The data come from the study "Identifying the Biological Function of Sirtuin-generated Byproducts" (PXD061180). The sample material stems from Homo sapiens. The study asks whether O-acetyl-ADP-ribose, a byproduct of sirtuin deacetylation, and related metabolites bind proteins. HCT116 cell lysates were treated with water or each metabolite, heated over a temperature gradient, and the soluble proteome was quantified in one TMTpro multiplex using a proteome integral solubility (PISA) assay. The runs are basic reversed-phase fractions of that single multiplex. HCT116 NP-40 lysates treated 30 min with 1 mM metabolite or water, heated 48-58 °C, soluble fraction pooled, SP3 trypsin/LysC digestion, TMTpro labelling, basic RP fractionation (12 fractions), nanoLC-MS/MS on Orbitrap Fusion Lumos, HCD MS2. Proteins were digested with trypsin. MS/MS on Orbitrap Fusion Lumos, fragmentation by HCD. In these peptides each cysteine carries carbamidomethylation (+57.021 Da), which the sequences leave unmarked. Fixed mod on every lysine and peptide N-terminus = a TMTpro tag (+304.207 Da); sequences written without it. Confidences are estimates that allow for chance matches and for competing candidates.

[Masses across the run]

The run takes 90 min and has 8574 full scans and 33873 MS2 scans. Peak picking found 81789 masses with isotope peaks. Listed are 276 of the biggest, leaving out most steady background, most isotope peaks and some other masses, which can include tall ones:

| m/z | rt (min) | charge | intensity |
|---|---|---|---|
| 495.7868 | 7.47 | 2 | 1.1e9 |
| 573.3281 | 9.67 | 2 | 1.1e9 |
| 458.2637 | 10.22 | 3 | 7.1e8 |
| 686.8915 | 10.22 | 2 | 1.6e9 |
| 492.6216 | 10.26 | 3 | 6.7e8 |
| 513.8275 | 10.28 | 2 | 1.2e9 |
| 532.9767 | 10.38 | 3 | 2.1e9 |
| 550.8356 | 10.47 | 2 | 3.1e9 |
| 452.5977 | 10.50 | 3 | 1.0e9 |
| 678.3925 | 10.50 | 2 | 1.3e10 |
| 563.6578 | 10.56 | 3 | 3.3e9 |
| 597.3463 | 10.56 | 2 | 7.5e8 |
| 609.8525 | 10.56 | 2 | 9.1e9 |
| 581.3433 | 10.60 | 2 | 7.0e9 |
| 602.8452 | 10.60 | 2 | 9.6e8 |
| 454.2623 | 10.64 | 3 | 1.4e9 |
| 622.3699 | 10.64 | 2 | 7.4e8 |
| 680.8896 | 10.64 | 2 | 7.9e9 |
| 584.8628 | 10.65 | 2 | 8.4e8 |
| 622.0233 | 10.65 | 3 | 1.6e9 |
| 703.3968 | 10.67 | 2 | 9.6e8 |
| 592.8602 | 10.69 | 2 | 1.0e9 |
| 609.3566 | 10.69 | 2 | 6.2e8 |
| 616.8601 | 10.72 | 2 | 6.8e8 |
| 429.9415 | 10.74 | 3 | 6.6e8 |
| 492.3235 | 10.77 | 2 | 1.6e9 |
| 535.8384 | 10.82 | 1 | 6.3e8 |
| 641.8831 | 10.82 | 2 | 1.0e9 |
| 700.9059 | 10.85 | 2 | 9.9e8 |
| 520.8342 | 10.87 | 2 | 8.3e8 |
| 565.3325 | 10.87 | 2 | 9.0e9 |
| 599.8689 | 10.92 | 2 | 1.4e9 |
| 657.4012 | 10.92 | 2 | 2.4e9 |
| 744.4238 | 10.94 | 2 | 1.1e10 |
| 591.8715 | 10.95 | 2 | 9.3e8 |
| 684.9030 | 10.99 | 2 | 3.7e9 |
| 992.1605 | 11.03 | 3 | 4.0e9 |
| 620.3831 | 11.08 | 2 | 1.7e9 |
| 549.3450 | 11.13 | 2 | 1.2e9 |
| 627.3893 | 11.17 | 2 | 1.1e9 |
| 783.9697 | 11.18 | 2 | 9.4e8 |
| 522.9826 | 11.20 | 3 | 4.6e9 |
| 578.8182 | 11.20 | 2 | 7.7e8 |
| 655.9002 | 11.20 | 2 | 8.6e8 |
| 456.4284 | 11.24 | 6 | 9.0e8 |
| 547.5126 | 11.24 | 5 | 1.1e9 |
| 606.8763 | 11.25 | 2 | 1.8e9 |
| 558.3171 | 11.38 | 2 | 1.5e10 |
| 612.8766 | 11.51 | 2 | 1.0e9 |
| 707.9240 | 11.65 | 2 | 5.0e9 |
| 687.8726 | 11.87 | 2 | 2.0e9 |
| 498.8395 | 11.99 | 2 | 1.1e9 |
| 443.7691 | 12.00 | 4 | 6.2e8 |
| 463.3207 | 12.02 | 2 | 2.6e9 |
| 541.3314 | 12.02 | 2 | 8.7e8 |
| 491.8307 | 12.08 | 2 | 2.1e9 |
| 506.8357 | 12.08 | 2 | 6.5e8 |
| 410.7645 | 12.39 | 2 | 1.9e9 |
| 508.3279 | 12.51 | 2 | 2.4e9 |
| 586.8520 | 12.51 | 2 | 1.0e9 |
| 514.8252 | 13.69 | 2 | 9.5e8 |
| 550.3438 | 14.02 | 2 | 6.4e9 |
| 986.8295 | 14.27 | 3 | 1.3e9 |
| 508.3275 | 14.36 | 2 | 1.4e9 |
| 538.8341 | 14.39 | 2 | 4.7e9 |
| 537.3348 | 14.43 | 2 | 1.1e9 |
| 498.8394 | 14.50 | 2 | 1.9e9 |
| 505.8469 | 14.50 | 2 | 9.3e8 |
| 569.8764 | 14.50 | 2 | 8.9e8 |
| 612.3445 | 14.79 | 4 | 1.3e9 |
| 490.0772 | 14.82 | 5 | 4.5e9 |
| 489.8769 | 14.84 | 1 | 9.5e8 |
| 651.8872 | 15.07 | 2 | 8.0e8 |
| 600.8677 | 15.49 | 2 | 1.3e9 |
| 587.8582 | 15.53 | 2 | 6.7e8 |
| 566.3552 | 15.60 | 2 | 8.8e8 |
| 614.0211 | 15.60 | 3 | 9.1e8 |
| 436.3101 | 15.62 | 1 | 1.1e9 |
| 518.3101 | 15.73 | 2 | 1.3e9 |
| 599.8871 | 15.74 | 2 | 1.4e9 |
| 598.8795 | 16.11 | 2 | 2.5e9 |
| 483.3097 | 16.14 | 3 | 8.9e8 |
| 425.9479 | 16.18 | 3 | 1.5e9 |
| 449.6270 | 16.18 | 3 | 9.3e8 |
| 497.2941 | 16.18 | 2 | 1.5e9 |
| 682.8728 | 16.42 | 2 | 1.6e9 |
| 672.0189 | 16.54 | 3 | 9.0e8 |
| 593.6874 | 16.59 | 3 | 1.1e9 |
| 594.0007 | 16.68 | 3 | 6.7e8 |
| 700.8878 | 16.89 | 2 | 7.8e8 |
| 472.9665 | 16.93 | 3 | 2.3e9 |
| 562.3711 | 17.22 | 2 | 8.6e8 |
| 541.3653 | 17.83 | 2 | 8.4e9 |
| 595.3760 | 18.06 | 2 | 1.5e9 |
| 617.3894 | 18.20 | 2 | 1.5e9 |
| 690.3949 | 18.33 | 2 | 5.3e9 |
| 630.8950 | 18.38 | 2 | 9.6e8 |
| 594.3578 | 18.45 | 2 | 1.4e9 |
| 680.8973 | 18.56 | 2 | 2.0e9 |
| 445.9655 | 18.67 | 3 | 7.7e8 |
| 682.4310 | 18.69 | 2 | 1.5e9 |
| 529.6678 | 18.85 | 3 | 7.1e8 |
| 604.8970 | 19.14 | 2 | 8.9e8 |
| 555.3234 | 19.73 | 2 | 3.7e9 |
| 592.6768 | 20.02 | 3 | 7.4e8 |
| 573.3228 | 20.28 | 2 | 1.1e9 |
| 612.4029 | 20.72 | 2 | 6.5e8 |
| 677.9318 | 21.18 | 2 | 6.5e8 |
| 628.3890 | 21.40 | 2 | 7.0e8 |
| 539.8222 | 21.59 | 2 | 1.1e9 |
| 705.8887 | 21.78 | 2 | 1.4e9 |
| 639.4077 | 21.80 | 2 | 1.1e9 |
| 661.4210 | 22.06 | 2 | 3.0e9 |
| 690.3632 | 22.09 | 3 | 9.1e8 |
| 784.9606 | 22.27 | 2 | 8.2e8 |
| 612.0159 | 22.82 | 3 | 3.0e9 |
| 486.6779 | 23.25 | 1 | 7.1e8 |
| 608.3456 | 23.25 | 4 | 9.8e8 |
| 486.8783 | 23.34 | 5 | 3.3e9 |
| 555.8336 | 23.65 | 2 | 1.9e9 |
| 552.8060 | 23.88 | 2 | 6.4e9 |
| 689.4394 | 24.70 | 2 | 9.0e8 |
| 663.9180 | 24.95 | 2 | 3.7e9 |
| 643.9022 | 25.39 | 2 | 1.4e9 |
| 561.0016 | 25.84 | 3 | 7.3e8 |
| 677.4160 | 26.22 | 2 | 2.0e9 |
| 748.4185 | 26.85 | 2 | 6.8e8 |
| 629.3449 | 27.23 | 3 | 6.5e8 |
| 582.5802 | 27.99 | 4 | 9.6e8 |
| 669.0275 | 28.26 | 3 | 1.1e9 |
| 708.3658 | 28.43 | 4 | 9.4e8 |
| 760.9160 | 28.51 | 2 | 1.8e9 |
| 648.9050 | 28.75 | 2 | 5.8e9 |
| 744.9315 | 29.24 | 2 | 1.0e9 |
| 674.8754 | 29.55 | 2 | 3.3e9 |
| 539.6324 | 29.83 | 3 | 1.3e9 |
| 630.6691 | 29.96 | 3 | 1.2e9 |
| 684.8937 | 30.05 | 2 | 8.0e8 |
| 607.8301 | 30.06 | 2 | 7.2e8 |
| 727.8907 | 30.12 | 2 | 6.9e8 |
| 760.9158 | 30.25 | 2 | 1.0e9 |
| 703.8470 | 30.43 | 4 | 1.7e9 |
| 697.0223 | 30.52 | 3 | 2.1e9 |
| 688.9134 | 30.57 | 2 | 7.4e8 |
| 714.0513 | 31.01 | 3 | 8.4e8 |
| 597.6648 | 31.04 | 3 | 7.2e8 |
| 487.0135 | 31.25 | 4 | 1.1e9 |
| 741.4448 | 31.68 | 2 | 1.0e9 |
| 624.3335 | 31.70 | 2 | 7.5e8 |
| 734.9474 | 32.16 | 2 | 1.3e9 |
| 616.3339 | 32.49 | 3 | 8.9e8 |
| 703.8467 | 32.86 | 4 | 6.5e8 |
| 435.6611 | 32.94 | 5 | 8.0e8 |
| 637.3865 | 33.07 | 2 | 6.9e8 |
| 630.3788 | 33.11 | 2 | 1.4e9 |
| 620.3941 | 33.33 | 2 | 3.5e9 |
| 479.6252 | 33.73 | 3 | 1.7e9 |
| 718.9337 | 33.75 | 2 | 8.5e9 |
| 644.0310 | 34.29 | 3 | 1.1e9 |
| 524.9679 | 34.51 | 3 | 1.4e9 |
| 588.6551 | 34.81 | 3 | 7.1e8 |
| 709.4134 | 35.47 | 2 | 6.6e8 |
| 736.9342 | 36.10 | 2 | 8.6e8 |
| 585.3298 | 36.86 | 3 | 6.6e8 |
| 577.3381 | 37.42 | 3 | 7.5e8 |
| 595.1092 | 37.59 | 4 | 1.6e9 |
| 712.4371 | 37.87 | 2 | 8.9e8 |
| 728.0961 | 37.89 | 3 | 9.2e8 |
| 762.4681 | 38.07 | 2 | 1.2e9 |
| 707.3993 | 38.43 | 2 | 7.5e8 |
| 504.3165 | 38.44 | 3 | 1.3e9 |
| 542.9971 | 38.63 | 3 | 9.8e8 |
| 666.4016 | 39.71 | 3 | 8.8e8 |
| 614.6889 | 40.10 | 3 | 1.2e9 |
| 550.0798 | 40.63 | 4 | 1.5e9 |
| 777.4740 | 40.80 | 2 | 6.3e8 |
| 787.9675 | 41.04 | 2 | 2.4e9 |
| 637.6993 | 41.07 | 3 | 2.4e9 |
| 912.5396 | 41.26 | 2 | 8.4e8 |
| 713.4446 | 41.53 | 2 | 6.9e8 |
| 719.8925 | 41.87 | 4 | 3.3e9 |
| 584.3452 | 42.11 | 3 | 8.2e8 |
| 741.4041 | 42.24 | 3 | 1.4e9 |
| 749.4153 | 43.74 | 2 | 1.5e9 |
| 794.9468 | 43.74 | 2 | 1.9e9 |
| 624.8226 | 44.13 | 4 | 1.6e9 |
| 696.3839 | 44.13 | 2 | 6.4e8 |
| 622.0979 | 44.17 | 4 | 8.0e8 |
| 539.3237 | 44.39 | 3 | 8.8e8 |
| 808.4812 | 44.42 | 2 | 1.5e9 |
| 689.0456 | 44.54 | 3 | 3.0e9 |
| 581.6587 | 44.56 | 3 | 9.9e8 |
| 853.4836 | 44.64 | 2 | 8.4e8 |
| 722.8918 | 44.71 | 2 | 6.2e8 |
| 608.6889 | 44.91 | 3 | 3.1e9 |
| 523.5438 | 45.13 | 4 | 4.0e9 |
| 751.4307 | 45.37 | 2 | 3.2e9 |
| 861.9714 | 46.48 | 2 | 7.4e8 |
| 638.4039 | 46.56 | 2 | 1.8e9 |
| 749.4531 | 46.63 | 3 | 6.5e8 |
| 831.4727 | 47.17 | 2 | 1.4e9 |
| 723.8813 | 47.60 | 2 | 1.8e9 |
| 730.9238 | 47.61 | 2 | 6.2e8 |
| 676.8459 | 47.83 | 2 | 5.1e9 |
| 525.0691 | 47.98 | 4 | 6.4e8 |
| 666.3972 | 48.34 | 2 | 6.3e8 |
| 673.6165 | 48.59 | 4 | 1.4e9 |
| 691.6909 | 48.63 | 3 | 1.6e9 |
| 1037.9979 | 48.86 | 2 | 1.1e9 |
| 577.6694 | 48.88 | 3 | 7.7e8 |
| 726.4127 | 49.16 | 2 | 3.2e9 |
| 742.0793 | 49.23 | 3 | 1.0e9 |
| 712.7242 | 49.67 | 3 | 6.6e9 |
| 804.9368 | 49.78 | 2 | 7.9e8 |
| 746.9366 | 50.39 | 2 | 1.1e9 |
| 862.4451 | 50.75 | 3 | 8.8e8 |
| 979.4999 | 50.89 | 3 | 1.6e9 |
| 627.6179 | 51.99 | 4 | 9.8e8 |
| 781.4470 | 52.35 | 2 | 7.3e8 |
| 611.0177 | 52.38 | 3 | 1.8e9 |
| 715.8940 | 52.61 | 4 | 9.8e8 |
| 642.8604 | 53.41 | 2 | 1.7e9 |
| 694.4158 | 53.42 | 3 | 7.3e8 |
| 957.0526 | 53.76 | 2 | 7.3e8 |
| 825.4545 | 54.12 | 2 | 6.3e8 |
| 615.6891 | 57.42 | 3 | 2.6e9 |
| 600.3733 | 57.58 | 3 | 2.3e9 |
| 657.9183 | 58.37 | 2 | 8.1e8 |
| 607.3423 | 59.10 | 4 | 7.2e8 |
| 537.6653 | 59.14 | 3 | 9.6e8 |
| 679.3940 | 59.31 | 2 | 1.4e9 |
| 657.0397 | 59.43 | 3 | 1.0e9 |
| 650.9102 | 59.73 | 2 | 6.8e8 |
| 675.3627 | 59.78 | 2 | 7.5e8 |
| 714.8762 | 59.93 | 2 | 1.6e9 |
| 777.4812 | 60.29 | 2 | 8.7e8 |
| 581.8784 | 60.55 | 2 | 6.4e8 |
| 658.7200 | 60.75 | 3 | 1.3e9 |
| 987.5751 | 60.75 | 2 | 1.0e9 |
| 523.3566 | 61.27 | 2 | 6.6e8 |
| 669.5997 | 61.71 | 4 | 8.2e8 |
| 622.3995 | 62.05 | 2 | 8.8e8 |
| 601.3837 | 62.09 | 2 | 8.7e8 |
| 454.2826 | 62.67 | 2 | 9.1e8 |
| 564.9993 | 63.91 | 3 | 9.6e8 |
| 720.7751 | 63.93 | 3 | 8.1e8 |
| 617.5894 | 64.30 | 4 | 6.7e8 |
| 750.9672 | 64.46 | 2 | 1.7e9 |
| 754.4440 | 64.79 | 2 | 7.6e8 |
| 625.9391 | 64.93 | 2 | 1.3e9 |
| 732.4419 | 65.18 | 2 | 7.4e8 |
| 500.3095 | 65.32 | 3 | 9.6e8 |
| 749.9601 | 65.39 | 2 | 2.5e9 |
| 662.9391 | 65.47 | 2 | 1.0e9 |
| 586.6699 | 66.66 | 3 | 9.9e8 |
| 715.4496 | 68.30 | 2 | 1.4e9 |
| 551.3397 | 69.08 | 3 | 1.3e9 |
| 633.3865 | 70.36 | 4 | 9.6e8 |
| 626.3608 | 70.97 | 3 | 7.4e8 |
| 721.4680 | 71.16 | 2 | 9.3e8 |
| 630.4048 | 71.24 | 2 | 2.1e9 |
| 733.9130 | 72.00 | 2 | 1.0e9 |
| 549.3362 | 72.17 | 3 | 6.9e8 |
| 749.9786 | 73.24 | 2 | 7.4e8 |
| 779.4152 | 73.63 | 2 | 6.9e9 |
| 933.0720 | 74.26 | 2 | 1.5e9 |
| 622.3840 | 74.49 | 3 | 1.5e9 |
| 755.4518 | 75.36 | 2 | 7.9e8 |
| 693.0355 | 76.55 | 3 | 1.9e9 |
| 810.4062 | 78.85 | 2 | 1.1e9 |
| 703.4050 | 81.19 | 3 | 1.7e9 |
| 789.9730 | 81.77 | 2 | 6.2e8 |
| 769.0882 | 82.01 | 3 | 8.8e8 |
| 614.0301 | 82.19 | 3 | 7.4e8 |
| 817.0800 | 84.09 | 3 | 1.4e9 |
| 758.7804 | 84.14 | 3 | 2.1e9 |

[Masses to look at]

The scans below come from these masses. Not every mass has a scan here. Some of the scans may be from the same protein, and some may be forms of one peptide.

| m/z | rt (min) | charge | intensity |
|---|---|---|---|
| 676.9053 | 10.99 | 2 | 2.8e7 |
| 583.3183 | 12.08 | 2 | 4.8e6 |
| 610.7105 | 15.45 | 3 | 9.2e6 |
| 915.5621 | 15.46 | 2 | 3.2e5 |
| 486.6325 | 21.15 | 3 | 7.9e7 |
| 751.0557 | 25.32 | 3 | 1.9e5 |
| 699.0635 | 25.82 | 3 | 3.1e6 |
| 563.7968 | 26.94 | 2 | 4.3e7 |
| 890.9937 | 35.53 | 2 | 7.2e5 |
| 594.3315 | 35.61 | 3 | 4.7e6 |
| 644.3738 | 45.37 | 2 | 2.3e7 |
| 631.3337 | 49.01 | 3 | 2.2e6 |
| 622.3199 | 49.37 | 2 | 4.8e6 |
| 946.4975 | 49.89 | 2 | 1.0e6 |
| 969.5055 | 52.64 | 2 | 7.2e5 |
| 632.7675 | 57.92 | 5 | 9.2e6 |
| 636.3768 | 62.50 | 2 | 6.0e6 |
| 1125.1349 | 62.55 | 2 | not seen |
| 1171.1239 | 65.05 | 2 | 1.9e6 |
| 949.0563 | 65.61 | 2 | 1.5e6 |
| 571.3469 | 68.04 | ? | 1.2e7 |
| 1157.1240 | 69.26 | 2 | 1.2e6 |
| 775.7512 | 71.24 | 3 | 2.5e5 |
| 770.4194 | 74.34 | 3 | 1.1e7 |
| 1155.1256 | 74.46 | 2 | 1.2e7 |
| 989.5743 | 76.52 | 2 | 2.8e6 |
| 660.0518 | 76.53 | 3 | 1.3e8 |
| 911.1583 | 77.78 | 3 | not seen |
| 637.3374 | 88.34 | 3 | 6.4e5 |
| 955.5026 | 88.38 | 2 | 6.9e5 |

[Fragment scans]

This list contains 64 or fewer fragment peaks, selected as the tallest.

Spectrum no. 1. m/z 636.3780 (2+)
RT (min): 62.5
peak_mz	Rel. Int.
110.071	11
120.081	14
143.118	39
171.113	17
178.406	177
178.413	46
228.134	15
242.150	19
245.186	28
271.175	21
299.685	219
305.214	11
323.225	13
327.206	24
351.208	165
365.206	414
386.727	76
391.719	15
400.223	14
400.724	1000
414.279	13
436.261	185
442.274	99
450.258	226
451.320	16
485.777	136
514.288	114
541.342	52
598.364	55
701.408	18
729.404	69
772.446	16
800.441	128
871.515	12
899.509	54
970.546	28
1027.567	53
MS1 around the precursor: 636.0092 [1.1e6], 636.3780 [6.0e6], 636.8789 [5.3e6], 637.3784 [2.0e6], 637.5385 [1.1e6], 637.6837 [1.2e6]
Assignment: HVGMAVAGLL
How sure: 99%
Source protein: Proteasome subunit alpha type-3 (PSMA3, P25788)
Ion assignments:
110.071  immonium H
143.118  internal-AV-CO
171.113  internal-AV
228.134  internal-VAG
242.150  internal-AVA
245.186  y2
305.214  tag ion
391.719  b5-H2O²⁺
400.724  b5²⁺
414.279  a1
442.274  b1
450.258  b6²⁺
485.777  b7²⁺
514.288  b8²⁺
541.342  b2
598.364  b3
701.408  a4
729.404  b4
772.446  a5
800.441  b5
871.515  a6
899.509  b6
970.546  b7
1027.567  b8

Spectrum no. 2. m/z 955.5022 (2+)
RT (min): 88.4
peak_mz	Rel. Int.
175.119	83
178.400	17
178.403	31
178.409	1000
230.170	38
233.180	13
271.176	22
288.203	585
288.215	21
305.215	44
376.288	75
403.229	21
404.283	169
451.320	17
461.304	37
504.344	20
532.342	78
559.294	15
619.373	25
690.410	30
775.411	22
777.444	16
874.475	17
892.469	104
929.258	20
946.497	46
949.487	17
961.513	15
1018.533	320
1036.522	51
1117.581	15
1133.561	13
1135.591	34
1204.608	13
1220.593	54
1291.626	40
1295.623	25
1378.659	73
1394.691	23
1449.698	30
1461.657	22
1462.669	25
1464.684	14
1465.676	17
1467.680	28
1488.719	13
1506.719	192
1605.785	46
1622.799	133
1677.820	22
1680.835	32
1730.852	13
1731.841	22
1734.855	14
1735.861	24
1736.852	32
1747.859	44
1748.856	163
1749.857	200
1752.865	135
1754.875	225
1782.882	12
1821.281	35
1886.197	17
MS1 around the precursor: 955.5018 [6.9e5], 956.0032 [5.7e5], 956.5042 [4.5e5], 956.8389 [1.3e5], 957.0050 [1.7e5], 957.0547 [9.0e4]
Assignment: VGASASDGSVCVLDLR
How sure: 99%
Source protein: F-box-like/WD repeat-containing protein TBL1XR1 (TBL1XR1, Q9BZK7) (or a close relative)
Ion assignments:
175.119  y1
271.176  y2-NH3
288.203  y2
305.215  tag ion
376.288  a1
403.229  y3
404.283  b1
461.304  b2
504.344  a3
532.342  b3
619.373  b4
690.410  b5
775.411  y6
777.444  b6
874.475  y7
892.469  b7
946.497  prec-H2O²⁺
949.487  b8
961.513  y8
1018.533  y9
1036.522  b9
1117.581  b10-H2O
1133.561  y10
1135.591  b10
1220.593  y11
1291.626  y12
1295.623  b11
1378.659  y13
1394.691  b12
1449.698  y14
1488.719  y15-H2O
1506.719  y15
1622.799  b14

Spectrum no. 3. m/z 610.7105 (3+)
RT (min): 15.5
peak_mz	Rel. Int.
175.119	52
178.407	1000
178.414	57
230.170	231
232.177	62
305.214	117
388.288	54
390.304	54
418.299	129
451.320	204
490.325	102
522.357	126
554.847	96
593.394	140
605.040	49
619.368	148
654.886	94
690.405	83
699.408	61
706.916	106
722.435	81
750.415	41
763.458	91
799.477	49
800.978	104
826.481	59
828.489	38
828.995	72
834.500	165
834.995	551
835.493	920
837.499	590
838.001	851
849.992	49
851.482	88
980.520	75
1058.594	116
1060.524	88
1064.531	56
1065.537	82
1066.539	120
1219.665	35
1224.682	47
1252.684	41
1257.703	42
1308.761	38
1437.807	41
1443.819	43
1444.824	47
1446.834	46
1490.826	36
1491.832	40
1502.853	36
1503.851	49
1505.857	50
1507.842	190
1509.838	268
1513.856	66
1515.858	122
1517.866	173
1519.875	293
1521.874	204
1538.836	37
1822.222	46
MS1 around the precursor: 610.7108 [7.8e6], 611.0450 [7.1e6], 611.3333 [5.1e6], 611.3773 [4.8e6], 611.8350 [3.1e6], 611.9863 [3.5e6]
Assignment: IKEEEAAK
How sure: 99%
Source protein: DNA (cytosine-5)-methyltransferase 1 (DNMT1, P26358)
Ion assignments:
305.214  tag ion
390.304  a1
418.299  b1
451.320  y1
490.325  b3²⁺
522.357  y2
554.847  b4²⁺
593.394  y3
605.040  prec-NH3³⁺
619.368  b5²⁺
654.886  b6²⁺
690.405  b7²⁺
706.916  y7²⁺
722.435  y4
851.482  y5
980.520  y6
1308.761  b6

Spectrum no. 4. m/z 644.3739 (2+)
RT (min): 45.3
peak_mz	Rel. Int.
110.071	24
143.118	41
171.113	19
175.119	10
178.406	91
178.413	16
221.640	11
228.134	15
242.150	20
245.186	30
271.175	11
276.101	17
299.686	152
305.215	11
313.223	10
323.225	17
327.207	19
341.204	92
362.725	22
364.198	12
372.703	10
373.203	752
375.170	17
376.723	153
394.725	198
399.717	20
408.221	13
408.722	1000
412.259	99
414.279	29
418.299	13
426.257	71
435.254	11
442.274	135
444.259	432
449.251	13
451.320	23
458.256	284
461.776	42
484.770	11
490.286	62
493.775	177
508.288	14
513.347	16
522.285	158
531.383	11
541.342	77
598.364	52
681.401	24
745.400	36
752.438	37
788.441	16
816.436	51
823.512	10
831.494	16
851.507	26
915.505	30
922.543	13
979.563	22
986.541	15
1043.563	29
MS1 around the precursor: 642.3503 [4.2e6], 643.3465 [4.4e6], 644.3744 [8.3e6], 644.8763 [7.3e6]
Compared with scan 1, the neutral mass is about 15.99 Da heavier. Recurring here: scan 1's b1, b2, b3 and y2. Shifted by that mass, divided by the ion's charge: that scan's b4 to 745.400, b5 to 816.436, b5²⁺ to 408.722, b6 to 915.505, b6²⁺ to 458.256.
Assignment: HVGM(+15.99)AVAGLL
How sure: 99%
Source protein: Proteasome subunit alpha type-3 (PSMA3, P25788)
Ion assignments:
110.071  immonium H
143.118  internal-AV-CO
171.113  internal-AV
228.134  internal-VAG
242.150  internal-AVA
245.186  y2
276.101  internal-GM(+15.99)A
305.215  tag ion
375.170  internal-VGM(+15.99)A
399.717  b5-H2O²⁺
408.722  b5²⁺
414.279  a1
442.274  b1
449.251  b6-H2O²⁺
458.256  b6²⁺
484.770  b7-H2O²⁺
493.775  b7²⁺
513.347  a2
522.285  b8²⁺
541.342  b2
598.364  b3
681.401  b4-CH4SO
745.400  b4
752.438  b5-CH4SO
788.441  a5
816.436  b5
851.507  b6-CH4SO
915.505  b6
922.543  b7-CH4SO
979.563  b8-CH4SO
986.541  b7
1043.563  b8

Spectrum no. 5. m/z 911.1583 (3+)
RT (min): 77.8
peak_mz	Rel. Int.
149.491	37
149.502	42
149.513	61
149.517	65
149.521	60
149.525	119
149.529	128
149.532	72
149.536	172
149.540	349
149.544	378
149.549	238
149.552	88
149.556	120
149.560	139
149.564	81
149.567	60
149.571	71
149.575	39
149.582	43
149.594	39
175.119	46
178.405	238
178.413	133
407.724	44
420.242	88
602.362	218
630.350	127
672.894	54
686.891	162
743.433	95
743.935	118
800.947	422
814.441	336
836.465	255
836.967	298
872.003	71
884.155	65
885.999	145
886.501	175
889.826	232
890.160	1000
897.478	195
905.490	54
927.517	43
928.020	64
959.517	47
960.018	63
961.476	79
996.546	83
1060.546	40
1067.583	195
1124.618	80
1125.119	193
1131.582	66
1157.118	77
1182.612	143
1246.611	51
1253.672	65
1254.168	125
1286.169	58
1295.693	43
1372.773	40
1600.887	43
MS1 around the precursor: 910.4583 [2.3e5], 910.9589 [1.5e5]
Assignment: DGRPIESLSLIDAVM(+15.99)PDVVQTR
How sure: 99%
Source protein: F-box-like/WD repeat-containing protein TBL1XR1 (TBL1XR1, Q9BZK7) (or a close relative)
Ion assignments:
175.119  y1
407.724  y7²⁺
420.242  b1
602.362  y5
630.350  b9²⁺
686.891  b10²⁺
743.433  b11²⁺
743.935  b11²⁺ isotope
800.947  b12²⁺
814.441  y7
836.465  b13²⁺
836.967  b13²⁺ isotope
885.999  b14²⁺
886.501  b14²⁺ isotope
889.826  prec-CH4SO³⁺
897.478  y8-CH4SO
905.490  prec-NH3³⁺
959.517  b15²⁺
960.018  b15²⁺ isotope
961.476  y8
996.546  y9-CH4SO
1060.546  y9
1067.583  y10-CH4SO
1131.582  y10
1182.612  y11-CH4SO
1246.611  y11
1295.693  y12-CH4SO
1372.773  b10
1600.887  b12

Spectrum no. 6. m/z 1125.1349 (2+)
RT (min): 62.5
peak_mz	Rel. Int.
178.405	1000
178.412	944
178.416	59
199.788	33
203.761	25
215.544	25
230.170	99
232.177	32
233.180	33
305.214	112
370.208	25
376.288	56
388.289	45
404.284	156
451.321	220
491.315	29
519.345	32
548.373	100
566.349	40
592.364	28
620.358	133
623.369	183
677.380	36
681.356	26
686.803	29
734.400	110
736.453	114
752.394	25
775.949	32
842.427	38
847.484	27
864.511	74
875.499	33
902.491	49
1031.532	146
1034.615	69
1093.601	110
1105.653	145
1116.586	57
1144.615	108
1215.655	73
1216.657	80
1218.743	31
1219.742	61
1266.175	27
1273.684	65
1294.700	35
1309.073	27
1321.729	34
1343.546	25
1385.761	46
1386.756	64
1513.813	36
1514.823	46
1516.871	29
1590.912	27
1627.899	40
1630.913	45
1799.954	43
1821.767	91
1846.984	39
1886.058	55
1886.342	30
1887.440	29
Assignment: VSEGGPAEIAGLQIGDK
How sure: 99%
Source protein: Tax1-binding protein 3 (TAX1BP3, O14907)
Ion assignments:
305.214  tag ion
370.208  internal-AGLQ
376.288  a1
404.284  b1
451.321  y1
491.315  b2
566.349  y2
592.364  a3
620.358  b3
623.369  y3
677.380  b4
734.400  b5
736.453  y4
847.484  y5-NH3
864.511  y5
902.491  b7
1031.532  b8
1034.615  y7
1105.653  y8
1144.615  b9
1215.655  b10
1216.657  b10 isotope
1218.743  y9
1385.761  b12
1386.756  b12 isotope
1513.813  b13
1514.823  b13 isotope

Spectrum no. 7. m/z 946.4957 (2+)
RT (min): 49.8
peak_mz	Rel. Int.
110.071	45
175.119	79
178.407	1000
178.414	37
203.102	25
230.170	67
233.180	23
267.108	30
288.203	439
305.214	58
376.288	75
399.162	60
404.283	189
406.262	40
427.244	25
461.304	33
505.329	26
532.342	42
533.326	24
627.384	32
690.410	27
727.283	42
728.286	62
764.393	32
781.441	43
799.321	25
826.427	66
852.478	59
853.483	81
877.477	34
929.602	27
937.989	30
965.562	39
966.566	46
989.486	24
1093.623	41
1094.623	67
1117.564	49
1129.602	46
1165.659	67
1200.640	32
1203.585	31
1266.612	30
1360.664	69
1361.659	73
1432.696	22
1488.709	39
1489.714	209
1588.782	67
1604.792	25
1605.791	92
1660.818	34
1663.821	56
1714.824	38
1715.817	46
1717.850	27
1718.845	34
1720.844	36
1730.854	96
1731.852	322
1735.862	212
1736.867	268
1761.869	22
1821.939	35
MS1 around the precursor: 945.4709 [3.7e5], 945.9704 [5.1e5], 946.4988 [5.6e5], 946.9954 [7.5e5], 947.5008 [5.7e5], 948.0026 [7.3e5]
Assignment: VGASASD(-18.01)GSVCVLDLR
How sure: 15%
Lower-ranked matches: VGASAS(-18.01)DGSVCVLDLR [10%]; VGASASDGS(-18.01)VCVLDLR [10%]; VGASASDGSVCVLD(-18.01)LR [5%]
Source protein: F-box-like/WD repeat-containing protein TBL1XR1 (TBL1XR1, Q9BZK7) (or a close relative), if the peptide is right
Ion assignments for the leading candidate:
175.119  y1
288.203  y2
305.214  tag ion
376.288  a1
404.283  b1
461.304  b2
532.342  b3
690.410  b5
937.989  prec-NH3²⁺
1360.664  y13
1361.659  y13 isotope
1488.709  y15
1604.792  b14

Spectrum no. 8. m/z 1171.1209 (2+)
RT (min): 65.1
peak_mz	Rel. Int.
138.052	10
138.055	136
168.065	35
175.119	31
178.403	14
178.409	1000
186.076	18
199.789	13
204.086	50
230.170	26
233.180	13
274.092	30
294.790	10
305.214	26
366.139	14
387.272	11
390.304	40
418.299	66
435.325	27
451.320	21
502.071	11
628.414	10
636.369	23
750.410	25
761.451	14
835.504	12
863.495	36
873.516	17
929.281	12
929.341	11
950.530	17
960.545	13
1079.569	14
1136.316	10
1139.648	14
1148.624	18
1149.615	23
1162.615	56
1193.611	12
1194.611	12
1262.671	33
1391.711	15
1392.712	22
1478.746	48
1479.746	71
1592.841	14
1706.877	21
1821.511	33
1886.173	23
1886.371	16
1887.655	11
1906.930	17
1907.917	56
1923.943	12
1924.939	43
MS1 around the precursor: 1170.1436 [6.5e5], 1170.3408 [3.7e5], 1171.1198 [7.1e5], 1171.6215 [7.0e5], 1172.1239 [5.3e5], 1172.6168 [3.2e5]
Assignment: IW(+31.99)NLSENSTSGSTQLVLR
How sure: 90%
Source protein: F-box-like/WD repeat-containing protein TBL1XR1 (TBL1XR1, Q9BZK7)
Ion assignments:
175.119  y1
305.214  tag ion
387.272  y3
390.304  a1
418.299  b1
628.414  y5
636.369  b2
750.410  b3
835.504  a4
863.495  b4
873.516  y8
950.530  b5
960.545  y9
1079.569  b6
1148.624  y11
1162.615  prec-NH3²⁺
1193.611  b7
1194.611  b7 isotope
1262.671  y12
1391.711  y13
1392.712  y13 isotope
1478.746  y14
1479.746  y14 isotope
1906.930  y17-NH3
1923.943  y17

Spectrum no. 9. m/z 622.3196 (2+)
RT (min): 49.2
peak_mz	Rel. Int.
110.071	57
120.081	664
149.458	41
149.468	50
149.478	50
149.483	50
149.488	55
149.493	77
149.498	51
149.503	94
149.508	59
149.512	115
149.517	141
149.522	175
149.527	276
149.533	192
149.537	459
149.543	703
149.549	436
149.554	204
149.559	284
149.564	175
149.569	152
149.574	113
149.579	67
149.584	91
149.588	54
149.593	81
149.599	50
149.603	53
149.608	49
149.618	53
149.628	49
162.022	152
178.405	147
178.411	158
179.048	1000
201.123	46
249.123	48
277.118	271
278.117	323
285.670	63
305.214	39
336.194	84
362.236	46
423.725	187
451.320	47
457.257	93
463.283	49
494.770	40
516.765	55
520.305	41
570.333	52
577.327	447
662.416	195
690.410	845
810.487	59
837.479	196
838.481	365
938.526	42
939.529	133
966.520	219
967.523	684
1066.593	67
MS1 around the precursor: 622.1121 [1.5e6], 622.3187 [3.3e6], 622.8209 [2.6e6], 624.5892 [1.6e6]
Assignment: GTGGIFEVC
How sure: 99%
Source protein: F-box-like/WD repeat-containing protein TBL1XR1 (TBL1XR1, Q9BZK7) (or a close relative)
Ion assignments:
120.081  immonium F
179.048  y1
278.117  y2
305.214  tag ion
362.236  b1
463.283  b2
520.305  b3
577.327  b4
662.416  a5
690.410  b5
837.479  b6
938.526  a7
966.520  b7

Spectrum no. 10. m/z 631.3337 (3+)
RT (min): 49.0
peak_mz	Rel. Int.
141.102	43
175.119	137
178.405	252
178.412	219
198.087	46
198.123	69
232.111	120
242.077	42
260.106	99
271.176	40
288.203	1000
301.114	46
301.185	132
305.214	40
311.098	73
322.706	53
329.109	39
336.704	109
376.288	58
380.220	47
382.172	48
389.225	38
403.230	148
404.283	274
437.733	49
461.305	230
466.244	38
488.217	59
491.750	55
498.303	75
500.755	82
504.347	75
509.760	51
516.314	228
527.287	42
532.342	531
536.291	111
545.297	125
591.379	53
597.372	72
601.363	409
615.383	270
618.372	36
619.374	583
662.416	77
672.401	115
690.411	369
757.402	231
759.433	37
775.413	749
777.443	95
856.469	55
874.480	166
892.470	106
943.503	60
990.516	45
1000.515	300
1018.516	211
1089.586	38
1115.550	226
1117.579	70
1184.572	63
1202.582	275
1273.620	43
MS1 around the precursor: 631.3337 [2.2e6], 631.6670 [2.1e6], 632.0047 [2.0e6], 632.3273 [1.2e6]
Assignment: none found

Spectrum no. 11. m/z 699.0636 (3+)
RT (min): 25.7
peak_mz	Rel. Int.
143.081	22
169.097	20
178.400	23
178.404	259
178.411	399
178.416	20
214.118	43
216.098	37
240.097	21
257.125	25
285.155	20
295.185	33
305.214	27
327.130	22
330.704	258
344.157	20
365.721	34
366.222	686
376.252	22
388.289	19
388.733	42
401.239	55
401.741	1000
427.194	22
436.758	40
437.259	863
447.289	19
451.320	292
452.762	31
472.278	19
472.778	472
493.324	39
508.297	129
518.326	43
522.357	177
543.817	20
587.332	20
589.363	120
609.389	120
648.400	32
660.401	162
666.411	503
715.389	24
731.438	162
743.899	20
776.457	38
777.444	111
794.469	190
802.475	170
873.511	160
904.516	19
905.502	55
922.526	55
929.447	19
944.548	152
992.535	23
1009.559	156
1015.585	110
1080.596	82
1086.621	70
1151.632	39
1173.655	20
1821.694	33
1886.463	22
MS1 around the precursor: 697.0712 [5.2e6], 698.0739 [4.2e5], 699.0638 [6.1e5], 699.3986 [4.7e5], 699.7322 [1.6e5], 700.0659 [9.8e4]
Assignment: AAAAAAAAAAASQQGSAK
How sure: 99%
Source protein: F-box-like/WD repeat-containing protein TBL1XR1 (TBL1XR1, Q9BZK7)
Ion assignments:
214.118  internal-AAA
216.098  internal-GSA
285.155  internal-AAAA
305.214  tag ion
344.157  internal-SQQ
376.252  b1
388.733  y5-H2O²⁺
447.289  b2
451.320  y1
452.762  y6-H2O²⁺
518.326  b3
522.357  y2
589.363  b4
609.389  y3
648.400  y4-H2O
660.401  b5
666.411  y4
731.438  b6
776.457  y5-H2O
777.444  y5-NH3
794.469  y5
802.475  b7
873.511  b8
904.516  y6-H2O
905.502  y6-NH3
922.526  y6
944.548  b9
992.535  y7-NH3
1009.559  y7
1015.585  b10
1080.596  y8
1086.621  b11
1151.632  y9
1173.655  b12

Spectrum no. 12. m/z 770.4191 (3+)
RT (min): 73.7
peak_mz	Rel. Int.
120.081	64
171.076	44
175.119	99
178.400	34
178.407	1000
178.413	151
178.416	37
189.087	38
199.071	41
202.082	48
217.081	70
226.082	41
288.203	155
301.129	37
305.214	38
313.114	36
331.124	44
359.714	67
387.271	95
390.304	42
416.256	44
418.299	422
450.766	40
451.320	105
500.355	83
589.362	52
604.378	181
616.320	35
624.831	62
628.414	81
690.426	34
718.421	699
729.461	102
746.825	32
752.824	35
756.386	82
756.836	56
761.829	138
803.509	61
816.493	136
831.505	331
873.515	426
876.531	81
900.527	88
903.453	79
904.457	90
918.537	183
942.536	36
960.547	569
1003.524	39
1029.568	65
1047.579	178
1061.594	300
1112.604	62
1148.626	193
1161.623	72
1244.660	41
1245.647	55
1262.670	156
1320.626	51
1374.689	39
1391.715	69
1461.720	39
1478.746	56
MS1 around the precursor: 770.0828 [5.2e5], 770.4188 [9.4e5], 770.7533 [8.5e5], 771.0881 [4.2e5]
Against scan 8, the neutral mass is about 31.99 Da lighter. Shared peaks include scan 8's y3, y5, y8, y9, y11, y12, y13 and y14. Shifted by that mass: that scan's b2 to 604.378, b3 to 718.421, b4 to 831.505, b5 to 918.537, b6 to 1047.579.
Assignment: IWNLSENSTSGSTQLVLR
How sure: 99%
Source protein: F-box-like/WD repeat-containing protein TBL1XR1 (TBL1XR1, Q9BZK7)
Ion assignments:
171.076  internal-ST-H2O
175.119  y1
189.087  internal-ST
199.071  internal-SE-H2O
202.082  internal-NS
217.081  internal-SE
288.203  y2
301.129  internal-WN
305.214  tag ion
313.114  internal-SEN-H2O
331.124  internal-SEN
387.271  y3
390.304  a1
418.299  b1
500.355  y4
604.378  b2
628.414  y5
690.426  a3
718.421  b3
729.461  y6
803.509  a4
816.493  y7
831.505  b4
873.515  y8
900.527  b5-H2O
918.537  b5
942.536  y9-H2O
960.547  y9
1029.568  b6-H2O
1047.579  b6
1061.594  y10
1148.626  y11
1161.623  b7
1244.660  y12-H2O
1245.647  y12-NH3
1262.670  y12
1374.689  y13-NH3
1391.715  y13
1461.720  y14-NH3
1478.746  y14

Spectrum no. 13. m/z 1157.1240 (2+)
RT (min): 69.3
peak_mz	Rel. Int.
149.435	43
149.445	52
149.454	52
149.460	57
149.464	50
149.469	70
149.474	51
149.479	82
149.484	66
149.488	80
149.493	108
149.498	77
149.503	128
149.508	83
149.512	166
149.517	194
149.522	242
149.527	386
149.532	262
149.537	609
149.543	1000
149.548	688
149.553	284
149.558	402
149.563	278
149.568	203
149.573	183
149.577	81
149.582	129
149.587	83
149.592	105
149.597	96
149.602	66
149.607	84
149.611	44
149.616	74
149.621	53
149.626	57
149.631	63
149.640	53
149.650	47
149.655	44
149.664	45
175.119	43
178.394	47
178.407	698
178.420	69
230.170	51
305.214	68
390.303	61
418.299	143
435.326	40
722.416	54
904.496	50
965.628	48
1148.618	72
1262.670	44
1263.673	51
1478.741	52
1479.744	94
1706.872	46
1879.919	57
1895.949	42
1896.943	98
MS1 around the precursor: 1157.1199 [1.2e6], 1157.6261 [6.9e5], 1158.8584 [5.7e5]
Assignment: IW(+3.99)NLSENSTSGSTQLVLR
How sure: 40%
Source protein: F-box-like/WD repeat-containing protein TBL1XR1 (TBL1XR1, Q9BZK7), if the peptide is right
Ion assignments:
175.119  y1
305.214  tag ion
390.303  a1
418.299  b1
722.416  b3
1148.618  y11
1262.670  y12
1263.673  y12 isotope
1478.741  y14
1479.744  b11-H2O
1895.949  y17

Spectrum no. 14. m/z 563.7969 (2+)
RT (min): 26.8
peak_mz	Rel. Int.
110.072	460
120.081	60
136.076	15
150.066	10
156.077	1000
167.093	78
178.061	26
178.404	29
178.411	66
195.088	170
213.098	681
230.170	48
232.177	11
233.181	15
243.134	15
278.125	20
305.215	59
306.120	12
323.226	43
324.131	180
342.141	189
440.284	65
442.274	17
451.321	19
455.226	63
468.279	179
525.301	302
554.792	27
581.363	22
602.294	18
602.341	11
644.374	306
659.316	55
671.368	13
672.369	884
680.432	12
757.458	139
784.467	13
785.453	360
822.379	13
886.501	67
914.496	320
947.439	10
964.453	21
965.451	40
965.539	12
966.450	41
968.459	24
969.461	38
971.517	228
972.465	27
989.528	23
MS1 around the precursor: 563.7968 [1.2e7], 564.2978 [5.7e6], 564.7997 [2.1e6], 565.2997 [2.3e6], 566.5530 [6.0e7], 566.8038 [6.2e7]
Assignment: YGFIEGH
How sure: 99%
Source protein: CD44 antigen (CD44, P16070)
Ion assignments:
110.072  immonium H
120.081  immonium F
136.076  immonium Y
156.077  y1
195.088  y2-H2O
213.098  y2
243.134  internal-IE
305.215  tag ion
324.131  y3-H2O
342.141  y3
440.284  a1
455.226  y4
468.279  b1
525.301  b2
554.792  prec-H2O²⁺
602.294  y5
644.374  a3
659.316  y6
672.369  b3
757.458  a4
785.453  b4
886.501  a5
914.496  b5
971.517  b6

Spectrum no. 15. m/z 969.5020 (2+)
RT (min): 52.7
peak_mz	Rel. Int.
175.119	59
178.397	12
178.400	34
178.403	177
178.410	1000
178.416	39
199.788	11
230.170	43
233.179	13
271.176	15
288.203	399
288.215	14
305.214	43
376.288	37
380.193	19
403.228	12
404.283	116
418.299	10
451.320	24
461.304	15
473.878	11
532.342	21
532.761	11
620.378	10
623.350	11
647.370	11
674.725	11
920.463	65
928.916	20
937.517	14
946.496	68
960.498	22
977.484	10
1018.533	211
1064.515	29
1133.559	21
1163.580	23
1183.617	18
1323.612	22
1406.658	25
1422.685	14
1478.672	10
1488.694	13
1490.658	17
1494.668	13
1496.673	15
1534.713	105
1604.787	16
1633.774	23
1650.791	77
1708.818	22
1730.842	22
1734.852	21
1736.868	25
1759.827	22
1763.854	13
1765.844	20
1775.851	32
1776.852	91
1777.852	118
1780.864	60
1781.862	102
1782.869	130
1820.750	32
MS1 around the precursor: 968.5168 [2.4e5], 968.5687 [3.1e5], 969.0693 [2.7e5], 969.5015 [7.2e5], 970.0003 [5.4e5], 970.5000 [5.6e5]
Relative to scan 2, the neutral mass is about 28.00 Da heavier. The peaks in common include scan 2's b1, b2, b3, y1, y2, y3, y9 and y10. Shifted by that mass: scan 2's b4 to 647.370, b7 to 920.463, b8 to 977.484, b9 to 1064.515, b10 to 1163.580.
Assignment: VGAS(+27.99)ASDGSVCVLDLR
How sure: 85%
Lower-ranked matches: VGASAS(+27.99)DGSVCVLDLR [5%]
Source protein: F-box-like/WD repeat-containing protein TBL1XR1 (TBL1XR1, Q9BZK7) (or a close relative)
Ion assignments for the leading candidate:
175.119  y1
271.176  y2-NH3
288.203  y2
305.214  tag ion
376.288  a1
403.228  y3
404.283  b1
461.304  b2
532.342  b3
647.370  b4
920.463  b7
960.498  prec-H2O²⁺
977.484  b8
1018.533  y9
1064.515  b9
1133.559  y10
1163.580  b10
1323.612  b11
1406.658  y13
1422.685  b12
1534.713  y15
1650.791  b14

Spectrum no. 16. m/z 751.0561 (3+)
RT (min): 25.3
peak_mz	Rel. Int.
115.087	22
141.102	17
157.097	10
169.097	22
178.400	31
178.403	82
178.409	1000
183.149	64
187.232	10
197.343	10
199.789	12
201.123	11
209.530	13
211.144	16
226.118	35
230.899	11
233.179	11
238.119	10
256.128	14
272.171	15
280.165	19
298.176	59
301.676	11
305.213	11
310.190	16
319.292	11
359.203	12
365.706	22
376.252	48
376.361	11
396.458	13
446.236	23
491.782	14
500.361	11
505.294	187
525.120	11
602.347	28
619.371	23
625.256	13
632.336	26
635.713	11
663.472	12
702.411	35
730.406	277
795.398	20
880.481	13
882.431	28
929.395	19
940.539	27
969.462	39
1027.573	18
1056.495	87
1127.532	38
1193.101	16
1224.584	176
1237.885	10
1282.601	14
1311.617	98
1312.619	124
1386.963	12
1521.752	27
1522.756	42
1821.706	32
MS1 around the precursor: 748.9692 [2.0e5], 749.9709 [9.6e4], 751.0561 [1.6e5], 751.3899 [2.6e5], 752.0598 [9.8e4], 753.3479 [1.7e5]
Assignment: AEPQPLSPASSSYSVSSPR
How sure: 99%
Source protein: Cyclic AMP-dependent transcription factor ATF-6 alpha (ATF6, P18850)
Ion assignments:
238.119  internal-SPA-H2O
256.128  internal-SPA
272.171  y2
280.165  internal-PLS-H2O
298.176  internal-PLS
305.213  tag ion
359.203  y3
376.252  b1
446.236  y4
505.294  b2
602.347  b3
632.336  y6
702.411  a4
730.406  b4
795.398  y7
882.431  y8
940.539  b6
969.462  y9
1027.573  b7
1056.495  y10
1127.532  y11
1224.584  y12
1311.617  y13
1312.619  y13 isotope
1521.752  y15
1522.756  y15 isotope

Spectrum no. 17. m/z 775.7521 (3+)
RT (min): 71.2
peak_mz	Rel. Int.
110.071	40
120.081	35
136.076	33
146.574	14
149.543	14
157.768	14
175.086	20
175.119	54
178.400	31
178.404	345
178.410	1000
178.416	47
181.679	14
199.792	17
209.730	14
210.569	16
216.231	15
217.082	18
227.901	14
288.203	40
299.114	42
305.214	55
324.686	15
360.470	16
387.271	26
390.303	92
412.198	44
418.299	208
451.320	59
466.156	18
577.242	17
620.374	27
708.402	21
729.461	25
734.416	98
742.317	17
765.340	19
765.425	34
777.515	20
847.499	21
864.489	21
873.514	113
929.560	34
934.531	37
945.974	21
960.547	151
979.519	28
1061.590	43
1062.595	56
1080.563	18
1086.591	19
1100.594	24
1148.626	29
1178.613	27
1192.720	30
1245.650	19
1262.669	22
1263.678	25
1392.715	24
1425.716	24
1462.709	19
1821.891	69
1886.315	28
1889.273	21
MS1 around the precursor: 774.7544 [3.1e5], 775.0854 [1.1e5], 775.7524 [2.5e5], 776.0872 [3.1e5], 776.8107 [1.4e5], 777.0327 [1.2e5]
Against scan 12, the neutral mass is about 16.00 Da heavier. The peaks in common include scan 12's y2, y3, y6, y8, y9, y10, y11 and y12. Shifted by that mass: that scan's b2 to 620.374, b3 to 734.416, b4 to 847.499, b5 to 934.531.
Assignment: IW(+15.99)NLSENSTSGSTQLVLR
How sure: 90%
Source protein: F-box-like/WD repeat-containing protein TBL1XR1 (TBL1XR1, Q9BZK7)
Ion assignments:
175.119  y1
288.203  y2
305.214  tag ion
387.271  y3
390.303  a1
418.299  b1
620.374  b2
729.461  y6
734.416  b3
847.499  b4
873.514  y8
934.531  b5
960.547  y9
1061.590  y10
1062.595  y10 isotope
1148.626  y11
1245.650  y12-NH3
1262.669  y12
1263.678  y12 isotope

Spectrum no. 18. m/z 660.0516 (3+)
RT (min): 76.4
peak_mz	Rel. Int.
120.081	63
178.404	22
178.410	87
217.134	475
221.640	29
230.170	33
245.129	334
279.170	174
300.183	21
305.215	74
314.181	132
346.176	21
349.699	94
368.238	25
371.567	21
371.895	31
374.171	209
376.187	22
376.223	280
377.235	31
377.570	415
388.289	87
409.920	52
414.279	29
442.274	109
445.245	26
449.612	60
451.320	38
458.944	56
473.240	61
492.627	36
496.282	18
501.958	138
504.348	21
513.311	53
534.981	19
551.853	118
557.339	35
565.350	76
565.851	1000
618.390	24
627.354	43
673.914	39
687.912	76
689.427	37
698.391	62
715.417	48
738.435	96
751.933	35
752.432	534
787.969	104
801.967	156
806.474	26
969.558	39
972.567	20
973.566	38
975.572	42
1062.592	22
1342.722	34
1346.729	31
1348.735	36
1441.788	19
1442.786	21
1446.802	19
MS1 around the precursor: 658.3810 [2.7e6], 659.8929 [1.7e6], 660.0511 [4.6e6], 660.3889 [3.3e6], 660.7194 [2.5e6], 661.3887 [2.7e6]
Assignment: HANAKPFEVPFL
How sure: 99%
Source protein: ADP-sugar pyrophosphatase (NUDT5, Q9UKK9)
Ion assignments:
120.081  immonium F
217.134  internal-PF-CO
221.640  b1²⁺
245.129  internal-PF
279.170  y2
305.215  tag ion
314.181  b3²⁺
349.699  b4²⁺
374.171  internal-PFE
376.187  internal-FEV
376.223  y3
414.279  a1
442.274  b1
473.240  internal-PFEV
504.348  internal-AK
513.311  b2
557.339  b5-NH3²⁺
565.851  b5²⁺
618.390  internal-NAK
627.354  b3
687.912  b7²⁺
689.427  internal-ANAK
698.391  b4
752.432  b8²⁺
801.967  b9²⁺
806.474  internal-KPFE

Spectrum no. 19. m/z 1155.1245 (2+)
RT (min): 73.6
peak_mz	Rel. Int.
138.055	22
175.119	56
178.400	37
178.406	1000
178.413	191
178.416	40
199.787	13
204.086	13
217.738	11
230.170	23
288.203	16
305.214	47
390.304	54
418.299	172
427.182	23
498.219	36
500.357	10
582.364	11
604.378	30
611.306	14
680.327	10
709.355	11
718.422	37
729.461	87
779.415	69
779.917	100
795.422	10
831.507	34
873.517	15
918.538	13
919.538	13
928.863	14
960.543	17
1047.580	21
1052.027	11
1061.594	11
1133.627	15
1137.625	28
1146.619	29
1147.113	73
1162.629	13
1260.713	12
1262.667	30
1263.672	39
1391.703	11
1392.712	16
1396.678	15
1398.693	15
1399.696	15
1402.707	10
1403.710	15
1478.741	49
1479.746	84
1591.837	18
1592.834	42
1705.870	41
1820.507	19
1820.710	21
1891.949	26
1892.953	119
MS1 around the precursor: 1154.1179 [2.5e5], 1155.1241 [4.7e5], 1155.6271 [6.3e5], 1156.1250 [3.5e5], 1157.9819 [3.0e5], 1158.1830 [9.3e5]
The same neutral mass as scan 12, in a different charge state and at about the same time. The peaks in common include that scan's y4, y6, y8, y9, y10, y12, y13 and y14.
Assignment: IWNLSENSTSGSTQLVLR
How sure: 99%
Source protein: F-box-like/WD repeat-containing protein TBL1XR1 (TBL1XR1, Q9BZK7)
Ion assignments:
175.119  y1
288.203  y2
305.214  tag ion
390.304  a1
418.299  b1
500.357  y4
604.378  b2
718.422  b3
729.461  y6
831.507  b4
873.517  y8
918.538  b5
919.538  b5 isotope
960.543  y9
1047.580  b6
1061.594  y10
1146.619  prec-NH3²⁺
1147.113  prec-NH3²⁺ isotope
1262.667  y12
1263.672  y12 isotope
1391.703  y13
1392.712  y13 isotope
1478.741  y14
1479.746  y14 isotope
1591.837  y15
1705.870  y16
1891.949  y17

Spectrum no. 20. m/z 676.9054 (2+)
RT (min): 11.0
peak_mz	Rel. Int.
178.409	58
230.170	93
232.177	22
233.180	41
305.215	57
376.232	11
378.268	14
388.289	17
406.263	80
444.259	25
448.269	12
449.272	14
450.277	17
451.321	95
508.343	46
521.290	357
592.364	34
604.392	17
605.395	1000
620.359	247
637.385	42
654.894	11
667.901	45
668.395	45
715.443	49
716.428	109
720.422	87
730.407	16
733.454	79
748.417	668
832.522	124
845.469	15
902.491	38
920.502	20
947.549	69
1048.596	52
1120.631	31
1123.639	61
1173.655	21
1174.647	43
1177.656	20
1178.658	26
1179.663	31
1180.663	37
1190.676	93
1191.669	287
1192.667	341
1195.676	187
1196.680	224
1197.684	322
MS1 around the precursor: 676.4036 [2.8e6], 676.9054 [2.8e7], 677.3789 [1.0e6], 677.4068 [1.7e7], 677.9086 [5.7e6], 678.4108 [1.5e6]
Assignment: TDVQPGK
How sure: 99%
Source protein: Transcription factor SOX-9 (SOX9, P48436)
Ion assignments:
305.215  tag ion
378.268  a1
406.263  b1
451.321  y1
508.343  y2
521.290  b2
592.364  a3
605.395  y3
620.359  b3
667.901  prec-H2O²⁺
668.395  prec-NH3²⁺
715.443  y4-H2O
716.428  y4-NH3
720.422  a4
730.407  b4-H2O
733.454  y4
748.417  b4
832.522  y5
845.469  b5
902.491  b6
947.549  y6

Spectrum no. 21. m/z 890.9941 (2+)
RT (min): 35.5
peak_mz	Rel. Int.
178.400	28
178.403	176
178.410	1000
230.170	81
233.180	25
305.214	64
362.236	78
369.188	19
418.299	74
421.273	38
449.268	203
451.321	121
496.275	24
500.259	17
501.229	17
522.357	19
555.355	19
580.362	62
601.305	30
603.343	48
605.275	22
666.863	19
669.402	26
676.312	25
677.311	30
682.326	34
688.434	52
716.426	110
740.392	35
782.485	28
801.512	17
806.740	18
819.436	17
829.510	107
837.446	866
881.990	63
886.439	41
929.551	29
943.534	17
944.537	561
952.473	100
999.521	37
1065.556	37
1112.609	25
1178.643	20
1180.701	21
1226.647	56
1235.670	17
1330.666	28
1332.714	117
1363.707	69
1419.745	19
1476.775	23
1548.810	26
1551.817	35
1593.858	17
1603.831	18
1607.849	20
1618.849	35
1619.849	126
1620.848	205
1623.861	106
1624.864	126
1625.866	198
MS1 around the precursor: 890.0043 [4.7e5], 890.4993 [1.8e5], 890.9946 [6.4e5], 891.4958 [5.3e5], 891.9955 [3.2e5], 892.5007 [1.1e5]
Assignment: GSPGLLDPCEK
How sure: 99%
Source protein: Zinc finger RNA-binding protein (ZFR, Q96KR1)
Ion assignments:
305.214  tag ion
362.236  b1
421.273  a2
449.268  b2
451.321  y1
496.275  internal-PGLLD
580.362  y2
603.343  b4
666.863  y9²⁺
688.434  a5
716.426  b5
740.392  y3
801.512  a6
819.436  y4-H2O
829.510  b6
837.446  y4
881.990  prec-H2O²⁺
944.537  b7
952.473  y5
1065.556  y6
1178.643  y7
1235.670  y8
1330.666  b10
1332.714  y9
1419.745  y10

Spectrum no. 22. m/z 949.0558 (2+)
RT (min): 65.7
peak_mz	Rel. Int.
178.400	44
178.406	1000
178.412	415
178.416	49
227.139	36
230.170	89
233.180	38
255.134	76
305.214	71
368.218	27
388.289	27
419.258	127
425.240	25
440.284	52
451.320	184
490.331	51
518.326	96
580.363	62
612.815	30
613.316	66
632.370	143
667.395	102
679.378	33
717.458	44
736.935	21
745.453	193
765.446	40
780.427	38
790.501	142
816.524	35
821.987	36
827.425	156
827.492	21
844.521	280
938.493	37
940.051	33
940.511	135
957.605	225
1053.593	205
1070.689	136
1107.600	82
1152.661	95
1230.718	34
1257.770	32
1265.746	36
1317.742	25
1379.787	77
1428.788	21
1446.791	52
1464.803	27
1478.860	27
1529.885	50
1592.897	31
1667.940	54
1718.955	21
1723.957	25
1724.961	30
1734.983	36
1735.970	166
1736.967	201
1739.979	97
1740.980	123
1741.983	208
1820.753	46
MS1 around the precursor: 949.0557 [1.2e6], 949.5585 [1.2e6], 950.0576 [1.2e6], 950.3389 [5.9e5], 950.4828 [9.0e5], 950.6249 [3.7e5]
Assignment: NVNLVLLCSEK
How sure: 99%
Source protein: Zinc finger RNA-binding protein (ZFR, Q96KR1)
Ion assignments:
305.214  tag ion
419.258  b1
440.284  internal-NLVL
451.320  y1
490.331  a2
518.326  b2
580.363  y2
632.370  b3
667.395  y3
717.458  a4
745.453  b4
816.524  a5
827.425  y4
827.492  b5-NH3
844.521  b5
940.051  prec-H2O²⁺
940.511  y5
957.605  b6
1053.593  y6
1070.689  b7
1152.661  y7
1230.718  b8
1265.746  y8
1317.742  b9
1379.787  y9
1428.788  b10-H2O
1446.791  b10
1478.860  y10

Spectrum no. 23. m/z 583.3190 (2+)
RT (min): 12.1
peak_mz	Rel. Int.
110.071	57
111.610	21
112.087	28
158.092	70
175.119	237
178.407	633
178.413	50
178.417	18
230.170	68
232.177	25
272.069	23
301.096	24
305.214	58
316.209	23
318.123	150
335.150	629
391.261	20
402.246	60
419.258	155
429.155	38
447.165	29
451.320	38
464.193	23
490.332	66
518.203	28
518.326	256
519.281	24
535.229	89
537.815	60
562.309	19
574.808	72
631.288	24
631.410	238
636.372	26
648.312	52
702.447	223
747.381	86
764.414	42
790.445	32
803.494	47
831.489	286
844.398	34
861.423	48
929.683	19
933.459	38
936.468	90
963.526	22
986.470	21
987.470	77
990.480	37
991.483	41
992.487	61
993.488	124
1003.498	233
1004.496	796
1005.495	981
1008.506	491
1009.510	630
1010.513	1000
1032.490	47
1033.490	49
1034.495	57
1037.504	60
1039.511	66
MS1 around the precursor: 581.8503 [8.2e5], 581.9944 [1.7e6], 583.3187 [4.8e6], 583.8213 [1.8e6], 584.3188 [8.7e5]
Assignment: NVLAECR
How sure: 99%
Source protein: Vacuolar fusion protein MON1 homolog B (MON1B, Q7L1V2)
Ion assignments:
112.087  immonium R-NH3
158.092  y1-NH3
175.119  y1
305.214  tag ion
318.123  y2-NH3
335.150  y2
391.261  a1
419.258  b1
447.165  y3-NH3
464.193  y3
490.332  a2
518.203  y4-NH3
518.326  b2
535.229  y4
574.808  prec-NH3²⁺
631.288  y5-NH3
631.410  b3
648.312  y5
702.447  b4
747.381  y6
803.494  a5
831.489  b5

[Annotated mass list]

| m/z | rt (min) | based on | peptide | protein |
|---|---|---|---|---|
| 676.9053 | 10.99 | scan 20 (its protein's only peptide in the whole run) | TDVQPGK | SOX9 (rests on one peptide) |
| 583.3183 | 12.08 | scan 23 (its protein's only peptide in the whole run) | NVLAECR | MON1B (rests on one peptide) |
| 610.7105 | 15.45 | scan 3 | IKEEEAAK | DNMT1 |
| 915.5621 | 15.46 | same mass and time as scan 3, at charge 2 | IKEEEAAK | DNMT1 |
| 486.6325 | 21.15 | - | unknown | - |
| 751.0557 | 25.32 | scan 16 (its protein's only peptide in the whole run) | AEPQPLSPASSSYSVSSPR | ATF6 (rests on one peptide) |
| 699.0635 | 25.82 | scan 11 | AAAAAAAAAAASQQGSAK | TBL1XR1 |
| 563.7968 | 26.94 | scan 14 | YGFIEGH | CD44 |
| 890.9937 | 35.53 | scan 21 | GSPGLLDPCEK | ZFR |
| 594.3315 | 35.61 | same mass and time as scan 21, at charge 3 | GSPGLLDPCEK | ZFR |
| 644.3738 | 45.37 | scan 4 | HVGM(+15.99)AVAGLL | PSMA3 |
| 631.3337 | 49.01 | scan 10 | unknown | - |
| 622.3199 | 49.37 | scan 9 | GTGGIFEVC | TBL1XR1 (or a close relative) |
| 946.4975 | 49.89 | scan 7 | VGASASD(-18.01)GSVCVLDLR (only a guess) | TBL1XR1 (or a close relative), if the peptide is right |
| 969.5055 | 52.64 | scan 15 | VGAS(+27.99)ASDGSVCVLDLR (site uncertain) | TBL1XR1 (or a close relative) |
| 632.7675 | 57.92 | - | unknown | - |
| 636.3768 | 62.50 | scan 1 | HVGMAVAGLL | PSMA3 |
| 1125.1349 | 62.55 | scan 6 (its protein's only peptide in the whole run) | VSEGGPAEIAGLQIGDK | TAX1BP3 (rests on one peptide) |
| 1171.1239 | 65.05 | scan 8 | IW(+31.99)NLSENSTSGSTQLVLR | TBL1XR1 |
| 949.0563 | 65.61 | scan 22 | NVNLVLLCSEK | ZFR |
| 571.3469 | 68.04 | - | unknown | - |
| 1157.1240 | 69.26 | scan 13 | IW(+3.99)NLSENSTSGSTQLVLR (only a guess) | TBL1XR1, if the peptide is right |
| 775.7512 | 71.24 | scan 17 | IW(+15.99)NLSENSTSGSTQLVLR | TBL1XR1 |
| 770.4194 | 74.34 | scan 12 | IWNLSENSTSGSTQLVLR | TBL1XR1 |
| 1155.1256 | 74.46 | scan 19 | IWNLSENSTSGSTQLVLR | TBL1XR1 |
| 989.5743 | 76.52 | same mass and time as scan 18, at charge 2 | HANAKPFEVPFL | NUDT5 |
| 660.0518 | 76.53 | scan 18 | HANAKPFEVPFL | NUDT5 |
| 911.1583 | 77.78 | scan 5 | DGRPIESLSLIDAVM(+15.99)PDVVQTR | TBL1XR1 (or a close relative) |
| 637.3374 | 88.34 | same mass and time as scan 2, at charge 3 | VGASASDGSVCVLDLR | TBL1XR1 (or a close relative) |
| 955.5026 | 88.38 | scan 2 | VGASASDGSVCVLDLR | TBL1XR1 (or a close relative) |

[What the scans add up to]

- Scans 2, 5, 8, 9, 11, 12, 15, 17 and 19: 5 peptides of F-box-like/WD repeat-containing protein TBL1XR1 (TBL1XR1, Q9BZK7). These scans cover residues 74-95, 108-125, 195-212, 482-490 and 498-513 of its 514 residues. 3 of the peptides could also come from a close relative. Scans 7 and 13 may belong here too.
- Scans 21 and 22: 2 peptides of Zinc finger RNA-binding protein (ZFR, Q96KR1). These scans cover residues 805-815 and 983-993 of its 1074 residues.